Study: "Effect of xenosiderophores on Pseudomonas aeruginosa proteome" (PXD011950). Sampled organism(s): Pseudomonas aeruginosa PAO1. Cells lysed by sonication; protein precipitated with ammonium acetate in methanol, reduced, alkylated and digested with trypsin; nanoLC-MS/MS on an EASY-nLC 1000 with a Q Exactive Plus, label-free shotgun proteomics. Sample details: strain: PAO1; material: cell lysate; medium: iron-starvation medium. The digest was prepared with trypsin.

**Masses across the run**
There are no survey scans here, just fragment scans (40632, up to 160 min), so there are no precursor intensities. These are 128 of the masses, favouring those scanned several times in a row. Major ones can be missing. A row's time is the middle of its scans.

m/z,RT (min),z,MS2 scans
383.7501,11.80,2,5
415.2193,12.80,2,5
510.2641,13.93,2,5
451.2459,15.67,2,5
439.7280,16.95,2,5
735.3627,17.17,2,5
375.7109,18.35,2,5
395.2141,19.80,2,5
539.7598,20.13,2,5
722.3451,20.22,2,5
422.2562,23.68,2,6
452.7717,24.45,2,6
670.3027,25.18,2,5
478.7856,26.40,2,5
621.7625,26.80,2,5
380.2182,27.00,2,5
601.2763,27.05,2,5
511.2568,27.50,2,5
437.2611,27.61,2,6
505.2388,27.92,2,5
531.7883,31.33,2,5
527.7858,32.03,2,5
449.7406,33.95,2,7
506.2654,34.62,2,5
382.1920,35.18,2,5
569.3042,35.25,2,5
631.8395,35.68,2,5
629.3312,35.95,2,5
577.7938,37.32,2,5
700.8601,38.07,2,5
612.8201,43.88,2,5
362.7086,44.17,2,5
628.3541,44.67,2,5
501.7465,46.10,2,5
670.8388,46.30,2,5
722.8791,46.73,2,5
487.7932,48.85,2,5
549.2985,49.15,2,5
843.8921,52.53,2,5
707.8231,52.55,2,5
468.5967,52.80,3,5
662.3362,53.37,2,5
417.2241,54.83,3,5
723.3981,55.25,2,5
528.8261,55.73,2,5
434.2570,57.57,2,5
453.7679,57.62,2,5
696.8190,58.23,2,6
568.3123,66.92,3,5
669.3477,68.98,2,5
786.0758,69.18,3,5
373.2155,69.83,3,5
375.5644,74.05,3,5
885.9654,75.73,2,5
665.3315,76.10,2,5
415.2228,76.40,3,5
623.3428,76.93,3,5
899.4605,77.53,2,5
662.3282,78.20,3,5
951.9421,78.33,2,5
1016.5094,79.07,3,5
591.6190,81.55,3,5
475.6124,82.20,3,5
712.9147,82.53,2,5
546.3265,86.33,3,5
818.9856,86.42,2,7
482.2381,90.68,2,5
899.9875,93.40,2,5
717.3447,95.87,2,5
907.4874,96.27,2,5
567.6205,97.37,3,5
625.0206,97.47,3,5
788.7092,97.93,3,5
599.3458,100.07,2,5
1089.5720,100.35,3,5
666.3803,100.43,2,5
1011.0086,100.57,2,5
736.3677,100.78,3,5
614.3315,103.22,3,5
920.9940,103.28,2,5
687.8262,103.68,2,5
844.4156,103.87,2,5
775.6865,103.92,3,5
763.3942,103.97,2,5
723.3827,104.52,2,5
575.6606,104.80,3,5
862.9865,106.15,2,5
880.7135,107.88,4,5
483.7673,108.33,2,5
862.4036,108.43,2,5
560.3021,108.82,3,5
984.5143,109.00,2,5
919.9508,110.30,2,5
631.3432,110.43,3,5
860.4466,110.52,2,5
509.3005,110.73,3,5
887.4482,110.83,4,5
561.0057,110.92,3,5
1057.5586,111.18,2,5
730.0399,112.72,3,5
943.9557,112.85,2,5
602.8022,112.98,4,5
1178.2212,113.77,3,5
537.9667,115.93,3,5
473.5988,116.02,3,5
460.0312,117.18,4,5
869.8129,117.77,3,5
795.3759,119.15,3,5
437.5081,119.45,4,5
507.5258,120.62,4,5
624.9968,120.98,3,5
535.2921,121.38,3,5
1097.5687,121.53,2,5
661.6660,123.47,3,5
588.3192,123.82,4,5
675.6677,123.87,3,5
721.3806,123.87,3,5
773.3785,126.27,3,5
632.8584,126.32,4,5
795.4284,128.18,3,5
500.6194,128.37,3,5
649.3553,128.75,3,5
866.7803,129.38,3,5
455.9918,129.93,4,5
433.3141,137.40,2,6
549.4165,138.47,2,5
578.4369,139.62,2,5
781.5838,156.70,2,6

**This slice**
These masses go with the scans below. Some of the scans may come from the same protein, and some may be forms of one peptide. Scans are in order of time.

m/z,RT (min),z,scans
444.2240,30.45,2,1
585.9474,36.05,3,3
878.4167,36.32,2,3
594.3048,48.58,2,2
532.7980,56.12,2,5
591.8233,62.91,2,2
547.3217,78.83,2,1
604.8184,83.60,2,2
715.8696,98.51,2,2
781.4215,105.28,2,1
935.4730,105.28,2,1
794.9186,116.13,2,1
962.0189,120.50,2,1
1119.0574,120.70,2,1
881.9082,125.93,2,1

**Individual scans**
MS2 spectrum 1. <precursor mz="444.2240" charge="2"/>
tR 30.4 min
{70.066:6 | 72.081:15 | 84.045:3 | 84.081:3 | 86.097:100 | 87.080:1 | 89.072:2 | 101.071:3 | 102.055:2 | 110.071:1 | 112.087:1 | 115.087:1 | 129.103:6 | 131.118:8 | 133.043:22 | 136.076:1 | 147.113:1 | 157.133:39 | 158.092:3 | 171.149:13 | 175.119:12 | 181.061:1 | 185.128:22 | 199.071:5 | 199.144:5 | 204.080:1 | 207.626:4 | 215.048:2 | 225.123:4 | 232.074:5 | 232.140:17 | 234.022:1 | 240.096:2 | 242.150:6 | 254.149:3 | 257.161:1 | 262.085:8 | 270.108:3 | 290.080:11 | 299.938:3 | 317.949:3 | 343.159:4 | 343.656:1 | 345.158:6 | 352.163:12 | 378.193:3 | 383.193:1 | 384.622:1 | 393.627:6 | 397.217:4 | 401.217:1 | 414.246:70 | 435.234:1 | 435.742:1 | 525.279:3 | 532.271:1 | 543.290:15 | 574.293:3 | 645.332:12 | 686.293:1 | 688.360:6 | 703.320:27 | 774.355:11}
Candidate: LAC[Carbamidomethyl]EPAAR - confident, 99%
Assignments: 70.066 P immonium; 84.045 E-H2O immonium; 86.097 L/I immonium; 102.055 E immonium; 112.087 R-NH3 immonium; 133.043 C(cam) immonium; 157.133 a2; 158.092 y1-NH3; 175.119 y1; 185.128 b2; 204.080 AC[Carbamidomethyl]-CO internal; 207.626 y4^2; 232.074 AC[Carbamidomethyl] internal; 262.085 C[Carbamidomethyl]E-CO internal; 290.080 C[Carbamidomethyl]E internal; 343.159 y6-H2O^2; 345.158 b3; 352.163 y6^2; 397.217 y4-NH3; 414.246 y4; 525.279 y5-H2O; 543.290 y5; 686.293 y6-NH3; 703.320 y6; 774.355 y7

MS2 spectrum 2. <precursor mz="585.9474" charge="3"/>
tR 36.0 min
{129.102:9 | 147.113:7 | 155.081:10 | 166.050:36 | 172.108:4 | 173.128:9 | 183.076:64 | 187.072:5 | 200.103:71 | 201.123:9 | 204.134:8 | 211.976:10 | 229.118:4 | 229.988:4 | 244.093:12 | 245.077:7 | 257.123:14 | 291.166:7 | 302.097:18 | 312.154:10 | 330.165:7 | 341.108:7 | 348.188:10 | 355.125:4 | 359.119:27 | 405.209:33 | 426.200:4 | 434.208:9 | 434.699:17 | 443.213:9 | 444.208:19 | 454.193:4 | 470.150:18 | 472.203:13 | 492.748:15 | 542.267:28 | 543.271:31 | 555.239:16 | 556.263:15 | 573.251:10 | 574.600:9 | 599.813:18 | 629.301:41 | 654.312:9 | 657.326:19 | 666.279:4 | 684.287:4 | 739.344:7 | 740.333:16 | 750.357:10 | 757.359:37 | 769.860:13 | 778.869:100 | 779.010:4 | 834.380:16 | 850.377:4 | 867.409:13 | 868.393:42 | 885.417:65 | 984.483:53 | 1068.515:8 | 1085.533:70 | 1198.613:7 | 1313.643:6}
Candidate: AQGGEDLTVQQSHGGSGK - confident, 99%
Assignments: 129.102 y1-H2O; 147.113 y1; 172.108 a2; 173.128 TV-CO internal; 183.076 b2-NH3; 187.072 GE internal; 200.103 b2; 201.123 TV internal; 204.134 y2; 229.118 DL internal; 244.093 GGE internal; 245.077 ED internal; 257.123 b3; 291.166 y3; 302.097 GED internal; 312.154 DLT-H2O internal; 330.165 DLT internal; 348.188 y4; 359.119 GGED internal; 405.209 y5; 434.208 y9-H2O^2; 434.699 y9-NH3^2; 443.213 y9^2; 492.748 y10^2; 542.267 y6; 543.271 y11^2; 599.813 y12^2; 629.301 y7; 657.326 y13^2; 739.344 y8-H2O; 740.333 y8-NH3; 750.357 y15^2; 757.359 y8; 769.860 y16-H2O^2; 778.869 y16^2; 834.380 y17-NH3^2; 867.409 y9-H2O; 868.393 y9-NH3; 885.417 y9; 984.483 y10; 1068.515 y11-NH3; 1085.533 y11; 1198.613 y12; 1313.643 y13

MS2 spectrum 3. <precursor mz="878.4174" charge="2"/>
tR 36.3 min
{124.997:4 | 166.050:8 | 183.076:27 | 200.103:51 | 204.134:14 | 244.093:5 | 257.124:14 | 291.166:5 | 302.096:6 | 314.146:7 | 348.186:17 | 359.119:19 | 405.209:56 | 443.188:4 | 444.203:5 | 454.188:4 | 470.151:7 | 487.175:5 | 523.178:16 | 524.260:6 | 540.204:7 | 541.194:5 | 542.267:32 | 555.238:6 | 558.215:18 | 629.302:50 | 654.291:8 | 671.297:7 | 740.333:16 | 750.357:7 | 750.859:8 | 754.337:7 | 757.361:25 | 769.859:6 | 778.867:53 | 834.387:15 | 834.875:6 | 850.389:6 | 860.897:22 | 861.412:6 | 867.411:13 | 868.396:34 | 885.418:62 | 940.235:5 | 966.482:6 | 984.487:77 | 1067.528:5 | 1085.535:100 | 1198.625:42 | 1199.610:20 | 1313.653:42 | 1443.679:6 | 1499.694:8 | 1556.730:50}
The same neutral mass as scan 2, at another charge and at about the same time. Recurring here: scan 2's y8, y9, y10, y11, y12, y13, y15^2 and y16^2.
Candidate: AQGGEDLTVQQSHGGSGK - confident, 99%
Assignments: 183.076 b2-NH3; 200.103 b2; 204.134 y2; 244.093 GGE internal; 257.124 b3; 291.166 y3; 302.096 GED internal; 314.146 b4; 348.186 y4; 359.119 GGED internal; 405.209 y5; 443.188 b5; 524.260 y6-H2O; 540.204 b6-H2O; 541.194 b6-NH3; 542.267 y6; 558.215 b6; 629.302 y7; 671.297 b7; 740.333 y8-NH3; 750.357 y15^2; 750.859 y15^2 M+1; 754.337 b8-H2O; 757.361 y8; 769.859 y16-H2O^2; 778.867 y16^2; 834.387 y17-NH3^2; 867.411 y9-H2O; 868.396 y9-NH3; 885.418 y9; 966.482 y10-H2O; 984.487 y10; 1067.528 y11-H2O; 1085.535 y11; 1198.625 y12; 1313.653 y13; 1499.694 y15; 1556.730 y16

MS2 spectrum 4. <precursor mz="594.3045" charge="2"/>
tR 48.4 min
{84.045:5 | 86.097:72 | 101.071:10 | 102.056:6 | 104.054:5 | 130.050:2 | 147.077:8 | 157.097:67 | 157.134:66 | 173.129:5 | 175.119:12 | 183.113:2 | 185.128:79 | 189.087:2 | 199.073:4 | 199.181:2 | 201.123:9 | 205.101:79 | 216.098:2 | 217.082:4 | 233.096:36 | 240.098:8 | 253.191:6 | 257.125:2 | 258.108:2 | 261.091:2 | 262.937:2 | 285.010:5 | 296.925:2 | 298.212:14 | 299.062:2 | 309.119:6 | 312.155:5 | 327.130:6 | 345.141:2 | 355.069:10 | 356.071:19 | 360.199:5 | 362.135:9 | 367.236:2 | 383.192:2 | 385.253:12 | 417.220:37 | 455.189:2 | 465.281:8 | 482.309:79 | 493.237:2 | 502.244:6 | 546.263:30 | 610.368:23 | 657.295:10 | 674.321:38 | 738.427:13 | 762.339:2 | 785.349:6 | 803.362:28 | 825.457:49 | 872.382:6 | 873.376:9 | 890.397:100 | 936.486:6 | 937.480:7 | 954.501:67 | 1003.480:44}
Candidate: ALLSEQEGGRQ - confident, 99%
Assignments: 84.045 E-H2O immonium; 86.097 L/I immonium; 101.071 Q immonium; 102.056 E immonium; 130.050 y1-NH3; 147.077 y1; 157.134 a2; 173.129 LS-CO internal; 183.113 LS-H2O internal; 185.128 b2; 189.087 SE-CO internal; 199.073 SE-H2O internal; 201.123 LS internal; 217.082 SE internal; 240.098 EQ-H2O internal; 258.108 EQ internal; 298.212 b3; 327.130 SEQ-H2O internal; 345.141 SEQ internal; 360.199 y3; 367.236 b4-H2O; 417.220 y4; 493.237 y9-H2O^2; 502.244 y9^2; 546.263 y5; 657.295 y6-NH3; 674.321 y6; 785.349 y7-H2O; 803.362 y7; 872.382 y8-H2O; 873.376 y8-NH3; 890.397 y8; 1003.480 y9
Probable second peptide in the scan: TMESQQPPIR, charge 2, m/z 593.80; its peaks: 175.119 y1; 233.096 b2; 385.253 y3; 482.309 y4; 610.368 y5; 738.427 y6; 825.457 y7; 954.501 y8

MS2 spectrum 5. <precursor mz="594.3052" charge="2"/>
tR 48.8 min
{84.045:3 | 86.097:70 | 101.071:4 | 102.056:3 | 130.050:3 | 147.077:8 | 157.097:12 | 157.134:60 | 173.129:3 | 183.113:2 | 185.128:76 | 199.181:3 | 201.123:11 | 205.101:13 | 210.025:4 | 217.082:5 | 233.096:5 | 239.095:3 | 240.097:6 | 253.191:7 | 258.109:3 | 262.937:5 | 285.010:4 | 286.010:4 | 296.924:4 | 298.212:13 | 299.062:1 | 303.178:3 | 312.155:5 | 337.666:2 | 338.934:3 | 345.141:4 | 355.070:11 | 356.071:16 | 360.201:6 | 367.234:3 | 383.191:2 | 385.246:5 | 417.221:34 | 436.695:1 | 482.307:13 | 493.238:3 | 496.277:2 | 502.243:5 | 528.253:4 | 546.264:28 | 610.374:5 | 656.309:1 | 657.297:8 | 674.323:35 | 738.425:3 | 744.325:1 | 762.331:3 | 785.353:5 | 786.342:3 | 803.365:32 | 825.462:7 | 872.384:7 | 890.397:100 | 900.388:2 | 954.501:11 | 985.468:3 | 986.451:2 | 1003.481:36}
Same precursor as scan 4 and at about the same time. The peaks in common include that scan's y3, y4, y5, y6, y7, y8, y9 and y9^2.
Candidate: ALLSEQEGGRQ - confident, 99%
Assignments: 84.045 E-H2O immonium; 86.097 L/I immonium; 101.071 Q immonium; 102.056 E immonium; 130.050 y1-NH3; 147.077 y1; 157.134 a2; 173.129 LS-CO internal; 183.113 LS-H2O internal; 185.128 b2; 201.123 LS internal; 217.082 SE internal; 240.097 EQ-H2O internal; 258.109 EQ internal; 298.212 b3; 303.178 y2; 337.666 y6^2; 345.141 SEQ internal; 360.201 y3; 367.234 b4-H2O; 385.246 b4; 417.221 y4; 436.695 y8-H2O^2; 493.238 y9-H2O^2; 496.277 b5-H2O; 502.243 y9^2; 528.253 y5-H2O; 546.264 y5; 656.309 y6-H2O; 657.297 y6-NH3; 674.323 y6; 785.353 y7-H2O; 786.342 y7-NH3; 803.365 y7; 872.384 y8-H2O; 890.397 y8; 985.468 y9-H2O; 986.451 y9-NH3; 1003.481 y9

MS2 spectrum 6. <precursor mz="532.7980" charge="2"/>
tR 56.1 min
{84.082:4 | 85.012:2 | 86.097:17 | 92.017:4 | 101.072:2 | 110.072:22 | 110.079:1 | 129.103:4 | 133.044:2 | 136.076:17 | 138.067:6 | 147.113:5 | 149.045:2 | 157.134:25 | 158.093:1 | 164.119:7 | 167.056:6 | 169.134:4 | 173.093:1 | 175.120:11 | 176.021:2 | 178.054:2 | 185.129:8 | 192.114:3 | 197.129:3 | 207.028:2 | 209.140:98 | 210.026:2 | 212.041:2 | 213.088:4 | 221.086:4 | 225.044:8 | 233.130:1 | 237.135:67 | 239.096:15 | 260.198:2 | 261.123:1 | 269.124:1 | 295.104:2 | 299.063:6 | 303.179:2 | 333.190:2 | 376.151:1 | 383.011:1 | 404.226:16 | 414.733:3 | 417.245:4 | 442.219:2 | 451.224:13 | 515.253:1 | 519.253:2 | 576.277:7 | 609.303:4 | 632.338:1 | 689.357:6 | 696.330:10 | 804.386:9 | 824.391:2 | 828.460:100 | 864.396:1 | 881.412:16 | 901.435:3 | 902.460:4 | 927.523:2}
Candidate: HVPVLDTGAR - confident, 99%
Assignments: 86.097 L/I immonium; 110.072 H immonium; 158.093 y1-NH3; 169.134 VP-CO internal; 175.120 y1; 197.129 VP internal; 209.140 a2; 237.135 b2; 303.179 y3; 404.226 y4; 414.733 y8^2; 519.253 y5; 632.338 y6; 828.460 y8; 927.523 y9
Probable second peptide in the scan: AIGQSFESAR, charge 2, m/z 533.27; its peaks: 185.129 b2; 333.190 y3; 609.303 y5; 696.330 y6; 824.391 y7; 881.412 y8

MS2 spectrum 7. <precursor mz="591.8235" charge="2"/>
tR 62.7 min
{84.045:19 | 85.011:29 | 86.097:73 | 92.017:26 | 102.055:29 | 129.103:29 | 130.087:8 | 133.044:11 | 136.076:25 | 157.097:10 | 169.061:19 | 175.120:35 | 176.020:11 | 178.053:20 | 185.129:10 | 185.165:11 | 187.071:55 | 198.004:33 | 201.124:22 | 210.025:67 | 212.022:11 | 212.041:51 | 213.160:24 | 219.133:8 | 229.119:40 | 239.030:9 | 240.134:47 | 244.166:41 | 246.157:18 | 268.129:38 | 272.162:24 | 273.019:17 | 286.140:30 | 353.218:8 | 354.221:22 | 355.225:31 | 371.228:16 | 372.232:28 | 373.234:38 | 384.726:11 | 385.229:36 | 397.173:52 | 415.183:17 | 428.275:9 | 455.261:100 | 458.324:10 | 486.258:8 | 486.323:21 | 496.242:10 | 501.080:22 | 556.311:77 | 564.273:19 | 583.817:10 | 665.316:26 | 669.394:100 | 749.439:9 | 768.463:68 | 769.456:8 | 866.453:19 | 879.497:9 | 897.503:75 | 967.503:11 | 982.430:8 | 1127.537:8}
Candidate: EGVEVITPNPK - confident, 99%
Assignments: 84.045 E-H2O immonium; 86.097 L/I immonium; 102.055 a1; 129.103 y1-H2O; 130.087 y1-NH3; 157.097 GV internal; 169.061 b2-H2O; 185.165 VI-CO internal; 187.071 b2; 201.124 VE-CO internal; 213.160 VI internal; 229.119 VE internal; 244.166 y2; 268.129 b3-H2O; 286.140 b3; 397.173 b4-H2O; 415.183 b4; 455.261 y4; 496.242 b5-H2O; 556.311 y5; 669.394 y6; 768.463 y7; 879.497 y8-H2O; 897.503 y8

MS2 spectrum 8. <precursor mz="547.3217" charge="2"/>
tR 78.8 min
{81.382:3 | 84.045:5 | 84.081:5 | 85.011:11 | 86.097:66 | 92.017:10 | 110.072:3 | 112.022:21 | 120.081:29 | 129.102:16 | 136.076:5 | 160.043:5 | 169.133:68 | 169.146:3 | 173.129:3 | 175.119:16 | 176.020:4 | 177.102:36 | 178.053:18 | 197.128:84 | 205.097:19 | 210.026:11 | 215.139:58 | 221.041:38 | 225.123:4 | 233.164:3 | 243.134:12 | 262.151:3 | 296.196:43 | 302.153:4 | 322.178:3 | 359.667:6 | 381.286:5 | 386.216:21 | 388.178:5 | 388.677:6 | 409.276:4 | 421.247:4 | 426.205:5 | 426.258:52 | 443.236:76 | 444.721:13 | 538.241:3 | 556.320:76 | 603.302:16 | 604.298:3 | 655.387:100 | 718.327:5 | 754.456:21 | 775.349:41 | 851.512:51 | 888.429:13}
Candidate: EIPVVIGPGGR - confident, 99%
Assignments: 84.045 E-H2O immonium; 86.097 L/I immonium; 169.133 PV-CO internal; 175.119 y1; 197.128 PV internal; 215.139 a2; 225.123 b2-H2O; 243.134 b2; 296.196 PVV internal; 322.178 b3-H2O; 386.216 y4; 421.247 b4-H2O; 426.205 y5-NH3; 426.258 y9^2; 443.236 y5; 556.320 y6; 655.387 y7; 754.456 y8; 851.512 y9

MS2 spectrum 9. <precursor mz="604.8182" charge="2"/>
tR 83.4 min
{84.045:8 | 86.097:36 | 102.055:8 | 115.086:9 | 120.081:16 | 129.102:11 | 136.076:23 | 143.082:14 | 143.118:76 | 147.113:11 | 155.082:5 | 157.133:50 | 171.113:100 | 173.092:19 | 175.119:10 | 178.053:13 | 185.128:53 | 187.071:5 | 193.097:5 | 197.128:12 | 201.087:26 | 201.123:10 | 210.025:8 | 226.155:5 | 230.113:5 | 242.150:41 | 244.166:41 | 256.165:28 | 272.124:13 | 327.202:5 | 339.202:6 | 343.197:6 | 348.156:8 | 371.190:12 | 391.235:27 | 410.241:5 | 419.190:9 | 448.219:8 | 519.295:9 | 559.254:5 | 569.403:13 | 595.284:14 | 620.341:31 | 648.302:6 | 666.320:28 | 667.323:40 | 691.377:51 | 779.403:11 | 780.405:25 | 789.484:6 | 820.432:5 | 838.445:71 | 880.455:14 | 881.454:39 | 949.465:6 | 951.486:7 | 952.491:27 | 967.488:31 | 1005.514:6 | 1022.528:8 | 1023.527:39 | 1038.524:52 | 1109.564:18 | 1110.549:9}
Candidate: VAAEFATQFPK - confident, 99%
Assignments: 84.045 E-H2O immonium; 102.055 E immonium; 115.086 AA-CO internal; 120.081 F immonium; 129.102 y1-H2O; 143.082 AA internal; 143.118 a2; 147.113 y1; 155.082 AT-H2O internal; 171.113 b2; 173.092 AT internal; 201.087 AE internal; 226.155 y2-H2O; 230.113 TQ internal; 242.150 b3; 244.166 y2; 272.124 AAE internal; 343.197 a4; 348.156 AEF internal; 371.190 b4; 391.235 y3; 419.190 AAEF internal; 448.219 FATQ internal; 519.295 y4; 620.341 y5; 691.377 y6; 820.432 y7-H2O; 838.445 y7; 967.488 y8; 1038.524 y9; 1109.564 y10

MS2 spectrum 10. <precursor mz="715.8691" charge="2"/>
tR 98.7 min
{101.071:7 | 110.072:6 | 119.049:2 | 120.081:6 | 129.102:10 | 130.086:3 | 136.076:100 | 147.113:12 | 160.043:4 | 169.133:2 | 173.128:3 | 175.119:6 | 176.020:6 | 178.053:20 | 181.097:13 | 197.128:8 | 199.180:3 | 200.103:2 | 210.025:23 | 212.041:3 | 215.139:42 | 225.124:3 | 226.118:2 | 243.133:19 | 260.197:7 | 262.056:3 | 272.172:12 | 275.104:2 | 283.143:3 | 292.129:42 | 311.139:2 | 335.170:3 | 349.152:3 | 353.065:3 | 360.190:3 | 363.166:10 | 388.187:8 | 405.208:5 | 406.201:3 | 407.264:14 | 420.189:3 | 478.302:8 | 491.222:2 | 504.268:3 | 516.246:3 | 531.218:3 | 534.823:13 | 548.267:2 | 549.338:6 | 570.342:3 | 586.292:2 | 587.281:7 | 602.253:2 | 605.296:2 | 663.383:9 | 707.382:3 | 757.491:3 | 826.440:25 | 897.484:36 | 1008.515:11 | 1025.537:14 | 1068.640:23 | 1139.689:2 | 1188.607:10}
Candidate: ELYQAYNAAFIK - confident, 99%
Assignments: 101.071 Q immonium; 120.081 F immonium; 129.102 y1-H2O; 130.086 y1-NH3; 136.076 Y immonium; 147.113 y1; 200.103 QA internal; 215.139 a2; 225.124 b2-H2O; 243.133 b2; 260.197 y2; 292.129 YQ internal; 349.152 AYN internal; 363.166 YQA internal; 388.187 b3-H2O; 405.208 y7-NH3^2; 406.201 b3; 407.264 y3; 420.189 AYNA internal; 478.302 y4; 516.246 b4-H2O; 549.338 y5; 586.292 y10-NH3^2; 587.281 b5-H2O; 605.296 b5; 663.383 y6; 826.440 y7; 897.484 y8; 1008.515 y9-NH3; 1025.537 y9; 1188.607 y10

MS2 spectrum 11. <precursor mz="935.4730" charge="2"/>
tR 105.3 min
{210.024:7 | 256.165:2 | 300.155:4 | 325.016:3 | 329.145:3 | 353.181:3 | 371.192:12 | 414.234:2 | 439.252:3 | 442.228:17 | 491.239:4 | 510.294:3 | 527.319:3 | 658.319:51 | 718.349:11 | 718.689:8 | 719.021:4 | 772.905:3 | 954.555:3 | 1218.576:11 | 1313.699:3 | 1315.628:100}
Candidate: AALDALPPATSELEGMQR - fairly confident, 90%
Assignments: 256.165 b3; 300.155 ALD internal; 353.181 b4-H2O; 371.192 b4; 414.234 a5; 442.228 b5; 491.239 y4; 658.319 y12^2; 1218.576 y11; 1315.628 y12

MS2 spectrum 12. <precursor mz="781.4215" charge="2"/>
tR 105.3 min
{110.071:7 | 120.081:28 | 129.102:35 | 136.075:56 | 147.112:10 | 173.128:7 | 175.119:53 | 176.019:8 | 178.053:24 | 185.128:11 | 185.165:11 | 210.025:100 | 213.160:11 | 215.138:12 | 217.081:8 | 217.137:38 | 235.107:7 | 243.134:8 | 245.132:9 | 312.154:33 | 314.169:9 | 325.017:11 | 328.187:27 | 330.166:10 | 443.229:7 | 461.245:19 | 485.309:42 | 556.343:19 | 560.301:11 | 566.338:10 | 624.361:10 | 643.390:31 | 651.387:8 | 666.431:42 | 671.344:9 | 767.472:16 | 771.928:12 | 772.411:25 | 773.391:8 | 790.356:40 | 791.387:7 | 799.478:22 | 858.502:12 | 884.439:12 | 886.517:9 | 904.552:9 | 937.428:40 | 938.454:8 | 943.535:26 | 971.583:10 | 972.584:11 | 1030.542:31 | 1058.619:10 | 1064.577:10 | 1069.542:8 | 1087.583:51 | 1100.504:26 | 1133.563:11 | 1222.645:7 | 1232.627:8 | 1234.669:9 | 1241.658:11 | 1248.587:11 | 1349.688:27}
Candidate: VLDFGSGSGVAAIAAAR - confident, 99%
Assignments: 120.081 F immonium; 175.119 y1; 185.165 a2; 213.160 b2; 328.187 b3; 643.390 y7; 772.411 prec-H2O^2; 799.478 y9; 886.517 y10; 943.535 y11; 1087.583 y13; 1234.669 y14; 1349.688 y15

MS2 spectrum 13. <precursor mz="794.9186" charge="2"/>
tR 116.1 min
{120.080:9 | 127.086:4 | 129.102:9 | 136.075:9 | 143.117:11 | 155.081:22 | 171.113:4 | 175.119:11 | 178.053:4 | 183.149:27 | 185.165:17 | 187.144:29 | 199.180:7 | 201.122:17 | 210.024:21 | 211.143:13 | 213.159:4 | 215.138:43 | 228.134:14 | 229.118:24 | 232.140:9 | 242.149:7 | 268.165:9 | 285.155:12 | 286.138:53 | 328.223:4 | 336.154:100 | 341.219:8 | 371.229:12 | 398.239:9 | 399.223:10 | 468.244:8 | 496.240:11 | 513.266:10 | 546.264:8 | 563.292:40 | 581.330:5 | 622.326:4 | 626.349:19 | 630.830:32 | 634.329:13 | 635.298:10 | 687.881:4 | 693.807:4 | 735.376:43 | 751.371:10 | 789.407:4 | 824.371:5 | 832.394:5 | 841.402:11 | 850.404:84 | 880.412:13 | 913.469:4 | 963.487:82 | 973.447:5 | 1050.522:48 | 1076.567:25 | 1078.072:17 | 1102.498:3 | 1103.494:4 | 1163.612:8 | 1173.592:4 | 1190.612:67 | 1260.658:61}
Candidate: DLGINLIDTAPAYGR - confident, 99%
Assignments: 136.075 Y immonium; 143.117 LG-CO internal; 171.113 LG internal; 175.119 y1; 201.122 a2; 228.134 IN internal; 229.118 b2; 232.140 y2; 285.155 GIN internal; 286.138 b3; 341.219 INL internal; 371.229 a4; 398.239 LGIN internal; 399.223 b4; 496.240 b5-NH3; 513.266 b5; 546.264 y5-NH3; 563.292 y5; 626.349 b6; 634.329 y6; 735.376 y7; 832.394 y8-H2O; 850.404 y8; 963.487 y9; 1076.567 y10; 1173.592 y11-NH3; 1190.612 y11
Probable second peptide in the scan: TLLPIGLEEQYGVR, charge 2, m/z 794.44; its peaks: 215.138 b2; 328.223 b3; 622.326 y5; 751.371 y6; 880.412 y7; 1050.522 y9; 1260.658 y11

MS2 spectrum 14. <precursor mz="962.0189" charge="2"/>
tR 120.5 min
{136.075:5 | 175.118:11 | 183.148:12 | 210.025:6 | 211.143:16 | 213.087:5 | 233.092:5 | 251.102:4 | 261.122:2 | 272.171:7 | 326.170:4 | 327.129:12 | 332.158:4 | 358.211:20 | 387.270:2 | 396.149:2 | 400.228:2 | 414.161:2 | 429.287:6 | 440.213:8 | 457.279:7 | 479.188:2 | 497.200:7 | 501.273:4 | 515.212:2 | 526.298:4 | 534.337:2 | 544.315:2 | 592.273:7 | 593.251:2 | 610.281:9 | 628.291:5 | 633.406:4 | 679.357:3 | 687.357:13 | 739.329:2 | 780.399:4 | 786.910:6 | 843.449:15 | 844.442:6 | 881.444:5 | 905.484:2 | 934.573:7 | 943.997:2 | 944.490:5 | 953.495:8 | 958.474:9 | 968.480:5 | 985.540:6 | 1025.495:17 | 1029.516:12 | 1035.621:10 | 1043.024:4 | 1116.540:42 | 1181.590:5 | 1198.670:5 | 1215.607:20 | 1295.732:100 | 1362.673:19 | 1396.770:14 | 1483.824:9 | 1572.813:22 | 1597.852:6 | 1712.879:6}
Candidate: LPDNSTPYTSTIVFLVR - confident, 99%
Assignments: 136.075 Y immonium; 175.118 y1; 183.148 a2; 211.143 b2; 213.087 PD internal; 261.122 PY internal; 326.170 b3; 327.129 PDN internal; 387.270 y3; 414.161 PDNS internal; 440.213 b4; 515.212 PDNST internal; 534.337 y4; 610.281 b6-H2O; 628.291 b6; 633.406 y5; 934.573 y8; 953.495 prec-NH3^2; 1035.621 y9; 1198.670 y10; 1295.732 y11; 1396.770 y12; 1483.824 y13; 1597.852 y14; 1712.879 y15

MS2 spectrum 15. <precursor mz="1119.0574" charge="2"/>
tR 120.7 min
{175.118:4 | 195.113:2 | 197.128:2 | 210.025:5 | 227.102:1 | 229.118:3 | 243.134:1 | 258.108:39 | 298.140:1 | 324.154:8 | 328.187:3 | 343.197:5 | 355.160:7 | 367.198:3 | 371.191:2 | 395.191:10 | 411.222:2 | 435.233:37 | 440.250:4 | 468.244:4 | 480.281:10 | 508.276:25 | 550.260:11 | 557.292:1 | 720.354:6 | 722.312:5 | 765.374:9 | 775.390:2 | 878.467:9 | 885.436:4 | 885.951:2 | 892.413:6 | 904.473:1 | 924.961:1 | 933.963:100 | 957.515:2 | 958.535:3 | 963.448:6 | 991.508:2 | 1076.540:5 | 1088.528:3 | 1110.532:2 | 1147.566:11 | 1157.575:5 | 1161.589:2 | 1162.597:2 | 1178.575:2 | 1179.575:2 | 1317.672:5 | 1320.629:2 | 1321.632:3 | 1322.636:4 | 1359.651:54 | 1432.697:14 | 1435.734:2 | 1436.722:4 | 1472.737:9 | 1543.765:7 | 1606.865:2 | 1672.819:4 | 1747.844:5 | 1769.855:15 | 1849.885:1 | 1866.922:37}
Candidate: GAEIPPEALPDALAGLGDDPYR - confident, 99%
Assignments: 175.118 y1; 195.113 PP internal; 227.102 PE internal; 243.134 EI internal; 258.108 b3; 298.140 PEA internal; 324.154 PPE internal; 343.197 a4; 371.191 b4; 395.191 PPEA internal; 411.222 AEIP internal; 435.233 y3; 440.250 a5; 468.244 b5; 508.276 PPEAL internal; 550.260 y4; 722.312 y6; 765.374 b8; 878.467 b9; 885.436 y17^2; 892.413 y8; 924.961 y18-H2O^2; 933.963 y18^2; 963.448 y9; 1076.540 y10; 1110.532 prec-NH3^2; 1147.566 y11; 1161.589 b12; 1162.597 b12 M+1; 1359.651 y13; 1472.737 y14; 1543.765 y15; 1672.819 y16; 1769.855 y17; 1849.885 y18-NH3; 1866.922 y18

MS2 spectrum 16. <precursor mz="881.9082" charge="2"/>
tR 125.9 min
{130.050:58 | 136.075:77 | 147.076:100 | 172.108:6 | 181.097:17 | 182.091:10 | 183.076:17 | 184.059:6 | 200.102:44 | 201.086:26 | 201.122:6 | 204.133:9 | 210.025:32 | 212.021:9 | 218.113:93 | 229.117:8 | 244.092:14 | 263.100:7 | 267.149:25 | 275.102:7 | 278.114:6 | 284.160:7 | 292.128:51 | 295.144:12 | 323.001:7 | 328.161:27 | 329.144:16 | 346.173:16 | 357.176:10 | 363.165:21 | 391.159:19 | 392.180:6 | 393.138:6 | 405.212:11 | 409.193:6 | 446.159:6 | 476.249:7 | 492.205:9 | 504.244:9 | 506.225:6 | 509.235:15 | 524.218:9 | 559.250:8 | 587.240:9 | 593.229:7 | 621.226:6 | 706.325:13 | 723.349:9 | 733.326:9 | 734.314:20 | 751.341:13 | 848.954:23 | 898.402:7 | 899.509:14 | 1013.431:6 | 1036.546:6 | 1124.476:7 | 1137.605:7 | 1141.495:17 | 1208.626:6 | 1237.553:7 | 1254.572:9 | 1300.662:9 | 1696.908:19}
Candidate: FFNDGGIFDQIYQAQ - confident, 99%
Assignments: 130.050 y1-NH3; 136.075 Y immonium; 147.076 y1; 200.102 y2-H2O; 201.086 y2-NH3; 218.113 y2; 244.092 DQ internal; 263.100 FD internal; 267.149 a2; 292.128 YQ internal; 295.144 b2; 328.161 y3-H2O; 329.144 y3-NH3; 346.173 y3; 357.176 DQI internal; 363.165 YQA internal; 391.159 FDQ internal; 405.212 QIY internal; 409.193 b3; 476.249 IYQA internal; 492.205 y4-NH3; 504.244 IFDQ internal; 509.235 y4; 524.218 b4; 621.226 b6-NH3; 723.349 a7; 733.326 b7-H2O; 734.314 b7-NH3; 751.341 b7; 898.402 b8; 1013.431 b9; 1124.476 b10-NH3; 1141.495 b10; 1237.553 b11-NH3; 1254.572 b11

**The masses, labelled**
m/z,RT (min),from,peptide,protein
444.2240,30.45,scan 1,LAC[Carbamidomethyl]EPAAR,Chromosome partitioning protein ParB (Q9HW18)
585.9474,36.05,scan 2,AQGGEDLTVQQSHGGSGK,sbp
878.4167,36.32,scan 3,AQGGEDLTVQQSHGGSGK,sbp
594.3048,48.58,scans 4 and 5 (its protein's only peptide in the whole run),ALLSEQEGGRQ,Lar family protein (A0A6B1YC64) (rests on one peptide)
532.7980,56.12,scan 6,HVPVLDTGAR,sbp
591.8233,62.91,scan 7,EGVEVITPNPK,sbp
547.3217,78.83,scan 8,EIPVVIGPGGR,Chromosome partitioning protein ParB (Q9HW18)
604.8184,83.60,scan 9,VAAEFATQFPK,sbp
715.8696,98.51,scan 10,ELYQAYNAAFIK,sbp
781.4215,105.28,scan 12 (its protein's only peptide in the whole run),VLDFGSGSGVAAIAAAR,Methyltransferase (Q9HWW9) (rests on one peptide)
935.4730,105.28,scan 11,AALDALPPATSELEGMQR,Succinylglutamate desuccinylase/Aspartoacylase catalytic domain-containing protein (G3XCZ4)
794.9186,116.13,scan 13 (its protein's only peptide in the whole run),DLGINLIDTAPAYGR,NADP-dependent oxidoreductase domain-containing protein (Q9HUH3) (rests on one peptide)
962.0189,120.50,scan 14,LPDNSTPYTSTIVFLVR,sbp
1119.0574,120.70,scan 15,GAEIPPEALPDALAGLGDDPYR,Chromosome partitioning protein ParB (Q9HW18)
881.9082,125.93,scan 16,FFNDGGIFDQIYQAQ,sbp

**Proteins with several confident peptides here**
- Scans 1, 8 and 15: 3 peptides of Chromosome partitioning protein ParB (PA4384, Q9HW18). These scans cover residues 73-83, 136-157 and 210-217 of its 228 residues.
- Scans 2, 3, 6, 7, 9, 10, 14 and 16: 7 peptides of Sulfate-binding protein (sbp, Q9I6K7). These scans cover residues 36-47, 51-68, 108-124, 140-150, 186-195, 288-298 and 318-332 of its 332 residues.